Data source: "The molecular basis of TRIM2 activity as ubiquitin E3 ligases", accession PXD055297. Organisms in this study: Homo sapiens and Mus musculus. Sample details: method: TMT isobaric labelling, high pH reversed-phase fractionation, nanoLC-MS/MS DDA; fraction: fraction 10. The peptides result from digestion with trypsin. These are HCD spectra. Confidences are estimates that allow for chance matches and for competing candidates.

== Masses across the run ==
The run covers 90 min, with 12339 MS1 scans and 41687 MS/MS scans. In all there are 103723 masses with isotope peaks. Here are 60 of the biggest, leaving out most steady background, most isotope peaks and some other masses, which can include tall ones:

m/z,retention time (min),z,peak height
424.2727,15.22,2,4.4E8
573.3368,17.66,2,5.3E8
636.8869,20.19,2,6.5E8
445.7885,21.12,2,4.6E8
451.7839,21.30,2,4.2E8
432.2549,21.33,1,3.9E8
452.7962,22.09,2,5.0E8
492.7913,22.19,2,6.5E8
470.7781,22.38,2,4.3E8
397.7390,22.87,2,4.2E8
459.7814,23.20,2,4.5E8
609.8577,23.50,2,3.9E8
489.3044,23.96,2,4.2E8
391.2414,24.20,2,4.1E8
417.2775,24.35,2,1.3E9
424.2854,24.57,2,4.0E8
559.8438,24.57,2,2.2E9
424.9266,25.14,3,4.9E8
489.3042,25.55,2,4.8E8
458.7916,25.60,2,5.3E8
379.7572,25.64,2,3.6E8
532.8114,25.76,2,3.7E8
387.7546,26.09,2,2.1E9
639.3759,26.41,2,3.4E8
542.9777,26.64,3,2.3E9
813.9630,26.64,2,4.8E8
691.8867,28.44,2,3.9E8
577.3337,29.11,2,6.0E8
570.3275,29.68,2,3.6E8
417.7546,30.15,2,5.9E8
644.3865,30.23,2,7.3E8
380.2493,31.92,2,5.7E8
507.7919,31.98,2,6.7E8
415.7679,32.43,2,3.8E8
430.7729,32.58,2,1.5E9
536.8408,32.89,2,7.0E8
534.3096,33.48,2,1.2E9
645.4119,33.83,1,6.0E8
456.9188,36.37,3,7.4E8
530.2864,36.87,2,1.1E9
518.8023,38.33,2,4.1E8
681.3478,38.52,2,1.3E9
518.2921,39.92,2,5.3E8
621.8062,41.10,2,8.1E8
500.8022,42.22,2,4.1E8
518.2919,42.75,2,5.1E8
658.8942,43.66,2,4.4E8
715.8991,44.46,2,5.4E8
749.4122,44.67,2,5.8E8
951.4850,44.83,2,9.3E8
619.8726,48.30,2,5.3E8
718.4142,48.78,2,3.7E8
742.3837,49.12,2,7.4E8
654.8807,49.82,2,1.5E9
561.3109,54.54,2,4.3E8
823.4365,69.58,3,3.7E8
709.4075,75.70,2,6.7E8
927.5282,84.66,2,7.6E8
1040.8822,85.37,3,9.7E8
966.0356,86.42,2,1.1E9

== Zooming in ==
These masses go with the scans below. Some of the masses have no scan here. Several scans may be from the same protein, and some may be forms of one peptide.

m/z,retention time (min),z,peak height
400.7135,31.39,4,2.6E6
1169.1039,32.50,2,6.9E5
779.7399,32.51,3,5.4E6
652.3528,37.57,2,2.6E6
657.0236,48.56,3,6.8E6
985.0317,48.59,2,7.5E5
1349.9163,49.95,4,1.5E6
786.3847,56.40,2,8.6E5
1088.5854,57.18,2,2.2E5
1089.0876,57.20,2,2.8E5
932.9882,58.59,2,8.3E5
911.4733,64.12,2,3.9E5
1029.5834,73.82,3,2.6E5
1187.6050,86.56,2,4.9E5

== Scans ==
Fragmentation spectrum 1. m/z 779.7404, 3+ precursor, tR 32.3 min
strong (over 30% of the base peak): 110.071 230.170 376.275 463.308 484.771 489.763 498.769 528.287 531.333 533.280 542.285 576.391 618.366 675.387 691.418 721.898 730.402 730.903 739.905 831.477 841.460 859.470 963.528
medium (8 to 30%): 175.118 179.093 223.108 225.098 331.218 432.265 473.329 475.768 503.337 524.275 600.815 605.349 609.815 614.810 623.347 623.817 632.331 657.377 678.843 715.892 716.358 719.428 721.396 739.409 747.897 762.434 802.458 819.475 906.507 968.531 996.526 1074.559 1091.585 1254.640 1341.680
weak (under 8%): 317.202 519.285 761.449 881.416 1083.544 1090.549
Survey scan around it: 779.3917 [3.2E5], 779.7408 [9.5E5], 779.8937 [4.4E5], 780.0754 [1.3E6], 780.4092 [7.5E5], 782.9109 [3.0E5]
Labelled peaks:
| m/z | ion |
|---|---|
| 376.275 | y1 +K[TMT6plex] |
| 463.308 | y2 +S |
| 576.391 | y3 +L |
| 691.418 | y4 +D |
| 819.475 | y5 +Q |
| 906.507 | y6 +S |
| 963.528 | y7 +G |
| 1091.585 | y8 +Q |
| 1254.640 | y9 +Y |
| 1341.680 | y10 +S |
| 331.218 | b1 +[TMT6plex]-T |
| 432.265 | b2 +T |
| 531.333 | b3 +V |
| 618.366 | b4 +S |
| 675.387 | b5 +G |
| 859.470 | b7 +PS |
| 996.526 | b8 +H |
| 498.769 | b8²⁺ |
| 542.285 | b9²⁺ +S |
| 623.817 | b10²⁺ +Y |
| 716.358 | b12²⁺ +QG |
| 881.416 | b15²⁺ +SQD |
| 802.458 | y5-NH3 |
| 1074.559 | y8-NH3 |
| 657.377 | b5-H2O |
| 841.460 | b7-H2O |
| 489.763 | b8-H2O²⁺ |
| 533.280 | b9-H2O²⁺ |
| 614.810 | b10-H2O²⁺ |
| 678.843 | b11-H2O²⁺ |
| 503.337 | a3 |
| 831.477 | a7 |
| 968.531 | a8 |
| 225.098 | internal SH |
| 110.071 | immonium H |
| 230.170 | tag ion |
Candidate: [TMT6plex]-TTVSGPSHSYQGSQDLSK[TMT6plex] [99%]

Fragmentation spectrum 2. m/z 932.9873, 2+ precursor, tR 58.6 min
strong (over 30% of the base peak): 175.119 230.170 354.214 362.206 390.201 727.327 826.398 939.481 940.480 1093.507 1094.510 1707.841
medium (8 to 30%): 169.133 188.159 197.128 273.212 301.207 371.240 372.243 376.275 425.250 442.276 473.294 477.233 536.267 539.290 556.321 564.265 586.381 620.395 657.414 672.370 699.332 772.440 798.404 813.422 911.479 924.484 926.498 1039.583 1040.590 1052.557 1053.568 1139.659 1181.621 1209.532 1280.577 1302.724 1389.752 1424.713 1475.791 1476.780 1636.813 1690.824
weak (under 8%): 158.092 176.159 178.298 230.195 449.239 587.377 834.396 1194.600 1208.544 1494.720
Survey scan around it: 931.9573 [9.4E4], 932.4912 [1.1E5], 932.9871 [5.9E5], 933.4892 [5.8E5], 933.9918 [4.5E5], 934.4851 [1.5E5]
Labelled peaks:
| m/z | ion |
|---|---|
| 175.119 | y1 +R |
| 371.240 | y3 +PV |
| 442.276 | y4 +A |
| 556.321 | y5 +N |
| 813.422 | y7 +QE |
| 926.498 | y8 +L |
| 1039.583 | y9 +L |
| 1475.791 | y13 |
| 390.201 | b1 +[TMT6plex]-C[Carbamidomethyl] |
| 477.233 | b2 +S |
| 564.265 | b3 +S |
| 727.327 | b4 +Y |
| 826.398 | b5 +V |
| 939.481 | b6 +L |
| 1052.557 | b7 +L |
| 158.092 | y1-NH3 |
| 354.214 | y3-NH3 |
| 425.250 | y4-NH3 |
| 539.290 | y5-NH3 |
| 362.206 | a1 |
| 449.239 | a2 |
| 536.267 | a3 |
| 699.332 | a4 |
| 798.404 | a5 |
| 911.479 | a6 |
| 924.484 | p-NH3²⁺ |
| 169.133 | internal PV-CO |
| 197.128 | internal PV |
| 230.170 | tag ion |
| 940.480 | b6 13C |
| 1040.590 | y9 13C |
Candidate: [TMT6plex]-C[Carbamidomethyl]SSYVLLQENAPVR [90%]

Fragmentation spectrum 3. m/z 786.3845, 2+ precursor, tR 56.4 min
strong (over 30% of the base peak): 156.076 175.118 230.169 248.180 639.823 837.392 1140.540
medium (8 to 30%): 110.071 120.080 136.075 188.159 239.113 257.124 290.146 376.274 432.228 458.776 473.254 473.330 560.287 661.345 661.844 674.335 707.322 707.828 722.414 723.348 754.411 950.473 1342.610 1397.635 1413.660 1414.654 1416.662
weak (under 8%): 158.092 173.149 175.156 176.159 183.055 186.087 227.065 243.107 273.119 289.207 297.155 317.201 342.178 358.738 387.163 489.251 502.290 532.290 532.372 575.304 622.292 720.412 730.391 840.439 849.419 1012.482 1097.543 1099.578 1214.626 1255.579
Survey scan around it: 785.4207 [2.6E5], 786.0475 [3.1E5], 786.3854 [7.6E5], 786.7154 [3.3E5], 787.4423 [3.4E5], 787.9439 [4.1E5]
Labelled peaks:
| m/z | ion |
|---|---|
| 175.118 | y1 +R |
| 290.146 | y2 +D |
| 622.292 | y5 +FAN |
| 849.419 | y7 +NI |
| 1012.482 | y8 +Y |
| 1140.540 | y10 +GA |
| 317.201 | b1 +[TMT6plex]-S |
| 432.228 | b2 +N[Deamidated] |
| 489.251 | b3 +G |
| 560.287 | b4 +A |
| 723.348 | b5 +Y |
| 837.392 | b6 +N |
| 950.473 | b7 +I |
| 1097.543 | b8 +F |
| 158.092 | y1-NH3 |
| 273.119 | y2-NH3 |
| 387.163 | y3-NH3 |
| 289.207 | a1 |
| 532.290 | a4 |
| 120.080 | immonium F |
| 136.075 | immonium Y |
| 230.169 | tag ion |
Candidate: [TMT6plex]-SN[Deamidated]GAYNIFANDR [99%]

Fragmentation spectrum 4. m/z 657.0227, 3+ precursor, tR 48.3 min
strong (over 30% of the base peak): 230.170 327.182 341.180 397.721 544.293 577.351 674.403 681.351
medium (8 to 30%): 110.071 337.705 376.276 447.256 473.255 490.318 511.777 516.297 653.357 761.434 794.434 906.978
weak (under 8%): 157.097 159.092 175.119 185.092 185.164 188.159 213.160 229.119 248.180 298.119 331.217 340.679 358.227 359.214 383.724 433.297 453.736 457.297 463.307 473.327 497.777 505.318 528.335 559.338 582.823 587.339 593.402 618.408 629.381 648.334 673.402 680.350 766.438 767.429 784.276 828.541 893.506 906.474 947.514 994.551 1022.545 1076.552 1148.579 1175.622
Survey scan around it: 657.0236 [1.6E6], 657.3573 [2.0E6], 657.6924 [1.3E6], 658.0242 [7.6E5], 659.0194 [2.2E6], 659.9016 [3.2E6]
Labelled peaks:
| m/z | ion |
|---|---|
| 376.276 | y1 +K[TMT6plex] |
| 433.297 | y2 +G |
| 490.318 | y3 +G |
| 577.351 | y4 +S |
| 674.403 | y5 +P |
| 337.705 | y5²⁺ |
| 761.434 | y6 +S |
| 947.514 | y7 +W |
| 1076.552 | y8 +E |
| 1175.622 | y9 +V |
| 359.214 | b1 +[TMT6plex]-E |
| 473.255 | b2 +N |
| 544.293 | b3 +A |
| 681.351 | b4 +H |
| 341.180 | b4²⁺ |
| 794.434 | b5 +I |
| 397.721 | b5²⁺ |
| 893.506 | b6 +V |
| 447.256 | b6²⁺ |
| 1022.545 | b7 +E |
| 511.777 | b7²⁺ |
| 648.334 | b9²⁺ +WS |
| 559.338 | y4-H2O |
| 331.217 | a1 |
| 516.297 | a3 |
| 653.357 | a4 |
| 766.438 | a5 |
| 994.551 | a7 |
| 157.097 | internal SP-CO |
| 185.092 | internal SP |
| 185.164 | internal IV-CO |
| 213.160 | internal IV |
| 229.119 | internal VE |
| 110.071 | immonium H |
| 159.092 | immonium W |
| 230.170 | tag ion |
Candidate: [TMT6plex]-ENAHIVEWSPSGGK[TMT6plex] [99%]

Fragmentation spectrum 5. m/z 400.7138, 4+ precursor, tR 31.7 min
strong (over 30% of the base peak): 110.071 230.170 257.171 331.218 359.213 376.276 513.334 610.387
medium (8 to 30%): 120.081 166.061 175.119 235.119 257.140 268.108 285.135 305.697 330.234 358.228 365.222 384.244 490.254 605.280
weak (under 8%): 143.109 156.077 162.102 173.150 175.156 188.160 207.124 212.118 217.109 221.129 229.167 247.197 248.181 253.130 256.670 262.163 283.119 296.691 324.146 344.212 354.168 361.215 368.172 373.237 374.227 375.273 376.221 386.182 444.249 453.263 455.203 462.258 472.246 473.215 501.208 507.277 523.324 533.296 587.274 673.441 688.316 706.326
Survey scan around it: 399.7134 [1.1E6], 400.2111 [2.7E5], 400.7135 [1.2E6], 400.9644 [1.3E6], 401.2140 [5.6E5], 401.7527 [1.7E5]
Labelled peaks:
| m/z | ion |
|---|---|
| 376.276 | y1 +K[TMT6plex] |
| 513.334 | y2 +H |
| 257.171 | y2²⁺ |
| 610.387 | y3 +P |
| 305.697 | y3²⁺ |
| 374.227 | y4²⁺ +H |
| 359.213 | b1 +[TMT6plex]-E |
| 490.254 | b2 +M |
| 605.280 | b3 +D |
| 706.326 | b4 +T |
| 472.246 | b2-H2O |
| 587.274 | b3-H2O |
| 688.316 | b4-H2O |
| 331.218 | a1 |
| 462.258 | a2 |
| 207.124 | internal HP-CO |
| 235.119 | internal HP |
| 257.140 | internal FH-CO |
| 285.135 | internal FH |
| 368.172 | internal TFH-H2O |
| 386.182 | internal TFH |
| 501.208 | internal DTFH |
| 110.071 | immonium H |
| 120.081 | immonium F |
| 230.170 | tag ion |
Candidate: [TMT6plex]-EMDTFHPHK[TMT6plex] [99%]

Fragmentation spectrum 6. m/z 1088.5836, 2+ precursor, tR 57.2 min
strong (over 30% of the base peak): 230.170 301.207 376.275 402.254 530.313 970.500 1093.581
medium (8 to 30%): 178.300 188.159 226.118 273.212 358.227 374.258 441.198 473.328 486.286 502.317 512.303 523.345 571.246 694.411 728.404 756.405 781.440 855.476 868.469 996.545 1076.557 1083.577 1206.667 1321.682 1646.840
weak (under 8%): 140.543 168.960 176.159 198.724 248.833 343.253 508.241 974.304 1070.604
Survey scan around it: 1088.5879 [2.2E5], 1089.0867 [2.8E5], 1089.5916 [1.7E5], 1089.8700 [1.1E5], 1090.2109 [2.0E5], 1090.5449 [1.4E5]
Labelled peaks:
| m/z | ion |
|---|---|
| 376.275 | y1 +K[TMT6plex] |
| 523.345 | y2 +F |
| 694.411 | y4 +GN |
| 781.440 | y5 +S |
| 868.469 | y6 +S |
| 996.545 | y7 +Q |
| 1093.581 | y8 +P |
| 1206.667 | y9 +L |
| 1321.682 | y10 +D |
| 1646.840 | y13 +PEV |
| 301.207 | b1 +[TMT6plex]-A |
| 402.254 | b2 +T |
| 530.313 | b3 +Q |
| 756.405 | b5 +PE |
| 855.476 | b6 +V |
| 970.500 | b7 +D |
| 1083.577 | b8 +L |
| 1076.557 | y8-NH3 |
| 512.303 | b3-H2O |
| 273.212 | a1 |
| 374.258 | a2 |
| 502.317 | a3 |
| 226.118 | internal QP |
| 441.198 | internal PEVD |
| 571.246 | internal PQSSGN |
| 230.170 | tag ion |
Candidate: [TMT6plex]-ATQPEVDLPQSSGNFK[TMT6plex] [99%]

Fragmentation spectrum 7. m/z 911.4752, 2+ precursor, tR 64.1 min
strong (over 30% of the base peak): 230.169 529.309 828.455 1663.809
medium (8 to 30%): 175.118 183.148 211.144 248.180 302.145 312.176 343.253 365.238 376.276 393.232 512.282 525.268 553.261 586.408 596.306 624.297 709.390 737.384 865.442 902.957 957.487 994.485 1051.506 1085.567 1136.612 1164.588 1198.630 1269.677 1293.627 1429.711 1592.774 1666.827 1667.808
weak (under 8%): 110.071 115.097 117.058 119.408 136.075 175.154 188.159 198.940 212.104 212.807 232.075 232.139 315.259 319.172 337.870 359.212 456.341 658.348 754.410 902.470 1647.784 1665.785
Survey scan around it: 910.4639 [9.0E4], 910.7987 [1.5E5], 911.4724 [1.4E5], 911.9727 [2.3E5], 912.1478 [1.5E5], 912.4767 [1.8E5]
Labelled peaks:
| m/z | ion |
|---|---|
| 175.118 | y1 +R |
| 232.139 | y2 +G |
| 319.172 | y3 +S |
| 529.309 | y5 +PL |
| 658.348 | y6 +E |
| 828.455 | y8 +GI |
| 957.487 | y9 +E |
| 1085.567 | y10 +Q |
| 1198.630 | y11 +L |
| 1269.677 | y12 +A |
| 1429.711 | y13 +C[Carbamidomethyl] |
| 393.232 | b1 +[TMT6plex]-Y |
| 553.261 | b2 +C[Carbamidomethyl] |
| 624.297 | b3 +A |
| 737.384 | b4 +L |
| 865.442 | b5 +Q |
| 994.485 | b6 +E |
| 1051.506 | b7 +G |
| 1164.588 | b8 +I |
| 1293.627 | b9 +E |
| 302.145 | y3-NH3 |
| 512.282 | y5-NH3 |
| 754.410 | y7-NH3 |
| 365.238 | a1 |
| 525.268 | a2 |
| 596.306 | a3 |
| 709.390 | a4 |
| 902.470 | p-H2O²⁺ |
| 902.957 | p-NH3²⁺ |
| 183.148 | internal PL-CO |
| 211.144 | internal PL |
| 232.075 | internal C[Carbamidomethyl]A |
| 136.075 | immonium Y |
| 230.169 | tag ion |
Candidate: [TMT6plex]-YC[Carbamidomethyl]ALQEGIEPLSGR [99%]

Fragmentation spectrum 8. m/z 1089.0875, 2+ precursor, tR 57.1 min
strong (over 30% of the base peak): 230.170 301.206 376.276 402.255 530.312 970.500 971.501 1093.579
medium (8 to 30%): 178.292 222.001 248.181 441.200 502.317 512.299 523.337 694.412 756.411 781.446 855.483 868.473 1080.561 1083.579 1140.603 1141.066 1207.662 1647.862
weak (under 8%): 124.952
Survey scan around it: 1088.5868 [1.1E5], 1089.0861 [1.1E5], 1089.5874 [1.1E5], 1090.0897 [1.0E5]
Labelled peaks:
| m/z | ion |
|---|---|
| 376.276 | y1 +K[TMT6plex] |
| 523.337 | y2 +F |
| 694.412 | y4 +GN |
| 781.446 | y5 +S |
| 868.473 | y6 +S |
| 1093.579 | y8 +PQ |
| 301.206 | b1 +[TMT6plex]-A |
| 402.255 | b2 +T |
| 530.312 | b3 +Q |
| 756.411 | b5 +PE |
| 855.483 | b6 +V |
| 970.500 | b7 +D |
| 1083.579 | b8 +L |
| 512.299 | b3-H2O |
| 502.317 | a3 |
| 441.200 | internal PEVD |
| 230.170 | tag ion |
| 971.501 | b7 13C |
Candidate: [TMT6plex]-ATQPEVDLPQSSGNFK[TMT6plex] isolated at M+1 [99%]

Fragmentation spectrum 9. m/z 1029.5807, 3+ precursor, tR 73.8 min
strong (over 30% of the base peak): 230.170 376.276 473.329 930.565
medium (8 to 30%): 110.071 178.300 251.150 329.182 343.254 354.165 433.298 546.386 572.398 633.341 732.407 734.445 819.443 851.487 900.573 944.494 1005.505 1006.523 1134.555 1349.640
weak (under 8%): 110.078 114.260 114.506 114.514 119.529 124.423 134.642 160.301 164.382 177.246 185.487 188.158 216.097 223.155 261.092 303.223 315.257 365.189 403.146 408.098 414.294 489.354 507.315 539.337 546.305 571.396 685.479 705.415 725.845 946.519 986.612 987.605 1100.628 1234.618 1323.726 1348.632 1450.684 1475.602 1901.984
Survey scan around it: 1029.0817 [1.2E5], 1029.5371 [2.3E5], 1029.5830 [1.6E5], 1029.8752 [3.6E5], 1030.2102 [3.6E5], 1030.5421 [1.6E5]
Labelled peaks: none
Candidate: no confident match

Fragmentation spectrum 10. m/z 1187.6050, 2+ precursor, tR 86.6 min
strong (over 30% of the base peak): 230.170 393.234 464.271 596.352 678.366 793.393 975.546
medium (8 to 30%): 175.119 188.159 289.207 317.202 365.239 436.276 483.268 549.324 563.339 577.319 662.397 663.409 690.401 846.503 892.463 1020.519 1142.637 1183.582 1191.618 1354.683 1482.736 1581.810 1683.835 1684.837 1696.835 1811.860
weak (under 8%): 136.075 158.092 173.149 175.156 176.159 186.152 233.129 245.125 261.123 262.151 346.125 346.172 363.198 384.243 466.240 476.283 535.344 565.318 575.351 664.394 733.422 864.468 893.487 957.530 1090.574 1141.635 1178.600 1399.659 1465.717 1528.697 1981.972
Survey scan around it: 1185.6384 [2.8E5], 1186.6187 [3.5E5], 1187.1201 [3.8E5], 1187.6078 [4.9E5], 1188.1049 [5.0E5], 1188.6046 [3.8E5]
Labelled peaks:
| m/z | ion |
|---|---|
| 175.119 | y1 +R |
| 262.151 | y2 +S |
| 363.198 | y3 +T |
| 476.283 | y4 +L |
| 575.351 | y5 +V |
| 733.422 | y7 +AS |
| 846.503 | y8 +I |
| 975.546 | y9 +E |
| 1090.574 | y10 +D |
| 1191.618 | y11 +T |
| 1354.683 | y12 +Y |
| 1482.736 | y13 +Q |
| 1581.810 | y14 +V |
| 1696.835 | y15 +D |
| 1811.860 | y16 +D |
| 1981.972 | y18 +AV |
| 393.234 | b1 +[TMT6plex]-Y |
| 464.271 | b2 +A |
| 563.339 | b3 +V |
| 678.366 | b4 +D |
| 793.393 | b5 +D |
| 892.463 | b6 +V |
| 1020.519 | b7 +Q |
| 1183.582 | b8 +Y |
| 1399.659 | b10 +TD |
| 1528.697 | b11 +E |
| 158.092 | y1-NH3 |
| 245.125 | y2-NH3 |
| 346.172 | y3-NH3 |
| 957.530 | y9-H2O |
| 1465.717 | y13-NH3 |
| 365.239 | a1 |
| 436.276 | a2 |
| 535.344 | a3 |
| 864.468 | a6 |
| 1178.600 | p-H2O²⁺ |
| 346.125 | internal TDE |
| 136.075 | immonium Y |
| 230.170 | tag ion |
Candidate: [TMT6plex]-YAVDDVQYTDEIASVLTSR [99%]

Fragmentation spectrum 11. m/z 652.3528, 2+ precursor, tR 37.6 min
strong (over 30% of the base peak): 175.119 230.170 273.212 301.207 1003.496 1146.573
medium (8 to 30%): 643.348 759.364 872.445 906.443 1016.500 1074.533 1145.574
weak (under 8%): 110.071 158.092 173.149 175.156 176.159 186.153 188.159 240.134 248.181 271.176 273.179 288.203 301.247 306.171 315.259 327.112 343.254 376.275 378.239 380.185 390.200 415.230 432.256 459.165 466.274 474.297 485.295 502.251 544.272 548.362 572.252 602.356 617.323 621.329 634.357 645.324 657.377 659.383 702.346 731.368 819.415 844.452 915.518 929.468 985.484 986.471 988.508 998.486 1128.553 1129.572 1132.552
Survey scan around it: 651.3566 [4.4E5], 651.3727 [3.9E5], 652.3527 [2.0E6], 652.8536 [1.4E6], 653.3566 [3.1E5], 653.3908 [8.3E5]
Labelled peaks:
| m/z | ion |
|---|---|
| 175.119 | y1 +R |
| 288.203 | y2 +L |
| 432.256 | y4 +GS |
| 602.356 | y6 +GI |
| 659.383 | y7 +G |
| 819.415 | y8 +C[Carbamidomethyl] |
| 906.443 | y9 +S |
| 1003.496 | y10 +P |
| 502.251 | y10²⁺ |
| 301.207 | b1 +[TMT6plex]-A |
| 485.295 | b3 +PS |
| 645.324 | b4 +C[Carbamidomethyl] |
| 702.346 | b5 +G |
| 759.364 | b6 +G |
| 872.445 | b7 +I |
| 929.468 | b8 +G |
| 1016.500 | b9 +S |
| 1129.572 | b10 +L |
| 158.092 | y1-NH3 |
| 271.176 | y2-NH3 |
| 415.230 | y4-NH3 |
| 985.484 | y10-H2O |
| 986.471 | y10-NH3 |
| 998.486 | b9-H2O |
| 273.212 | a1 |
| 617.323 | a4 |
| 731.368 | a6 |
| 844.452 | a7 |
| 988.508 | a9 |
| 643.348 | p-H2O²⁺ |
| 459.165 | internal PSC[Carbamidomethyl]GG |
| 572.252 | internal PSC[Carbamidomethyl]GGI |
| 230.170 | tag ion |
Candidate: [TMT6plex]-APSC[Carbamidomethyl]GGIGSLR [99%]

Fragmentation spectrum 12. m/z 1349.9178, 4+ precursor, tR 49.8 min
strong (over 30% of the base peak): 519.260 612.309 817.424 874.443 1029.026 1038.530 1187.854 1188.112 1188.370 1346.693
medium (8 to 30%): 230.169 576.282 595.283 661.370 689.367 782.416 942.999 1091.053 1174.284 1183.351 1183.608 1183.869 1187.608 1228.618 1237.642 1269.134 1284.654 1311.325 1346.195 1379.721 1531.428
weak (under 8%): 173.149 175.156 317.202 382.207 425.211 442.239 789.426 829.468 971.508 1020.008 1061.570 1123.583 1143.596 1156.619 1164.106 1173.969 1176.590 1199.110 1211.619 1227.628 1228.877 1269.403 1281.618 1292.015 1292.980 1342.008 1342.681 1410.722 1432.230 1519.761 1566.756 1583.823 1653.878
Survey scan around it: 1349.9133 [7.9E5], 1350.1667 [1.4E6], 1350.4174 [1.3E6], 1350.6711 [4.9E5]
Labelled peaks: none
Candidate: unassigned

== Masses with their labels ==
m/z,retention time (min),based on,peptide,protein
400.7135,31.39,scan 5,[TMT6plex]-EMDTFHPHK[TMT6plex],Nid1
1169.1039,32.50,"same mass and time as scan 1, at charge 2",[TMT6plex]-TTVSGPSHSYQGSQDLSK[TMT6plex],Dhrs13
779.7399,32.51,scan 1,[TMT6plex]-TTVSGPSHSYQGSQDLSK[TMT6plex],Dhrs13
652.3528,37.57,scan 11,[TMT6plex]-APSC[Carbamidomethyl]GGIGSLR,Dhrs13
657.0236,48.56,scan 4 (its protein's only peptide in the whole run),[TMT6plex]-ENAHIVEWSPSGGK[TMT6plex],Pak1ip1 (rests on one peptide)
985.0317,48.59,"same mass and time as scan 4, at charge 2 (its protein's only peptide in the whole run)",[TMT6plex]-ENAHIVEWSPSGGK[TMT6plex],Pak1ip1 (rests on one peptide)
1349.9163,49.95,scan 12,unlabelled,-
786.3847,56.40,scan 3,[TMT6plex]-SN[Deamidated]GAYNIFANDR,Nid1
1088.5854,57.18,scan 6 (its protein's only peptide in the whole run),[TMT6plex]-ATQPEVDLPQSSGNFK[TMT6plex],Sharpin (rests on one peptide)
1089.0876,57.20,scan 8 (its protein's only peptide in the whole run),[TMT6plex]-ATQPEVDLPQSSGNFK[TMT6plex] isolated at M+1,Sharpin (rests on one peptide)
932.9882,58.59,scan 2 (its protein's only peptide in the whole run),[TMT6plex]-C[Carbamidomethyl]SSYVLLQENAPVR,Nol9 (rests on one peptide)
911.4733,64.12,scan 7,[TMT6plex]-YC[Carbamidomethyl]ALQEGIEPLSGR,Dhrs13
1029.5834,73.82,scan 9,unlabelled,-
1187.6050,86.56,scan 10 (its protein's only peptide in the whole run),[TMT6plex]-YAVDDVQYTDEIASVLTSR,Pepd (rests on one peptide)

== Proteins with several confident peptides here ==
- Scans 1, 7 and 11: 3 peptides of Dehydrogenase/reductase SDR family member 13 (Dhrs13, Q5SS80). These scans cover residues 25-35, 267-280 and 345-362 of its 376 residues.
- Scans 3 and 5: 2 peptides of Nidogen-1 (Nid1, P10493). These scans cover residues 232-243 and 1181-1189 of its 1245 residues.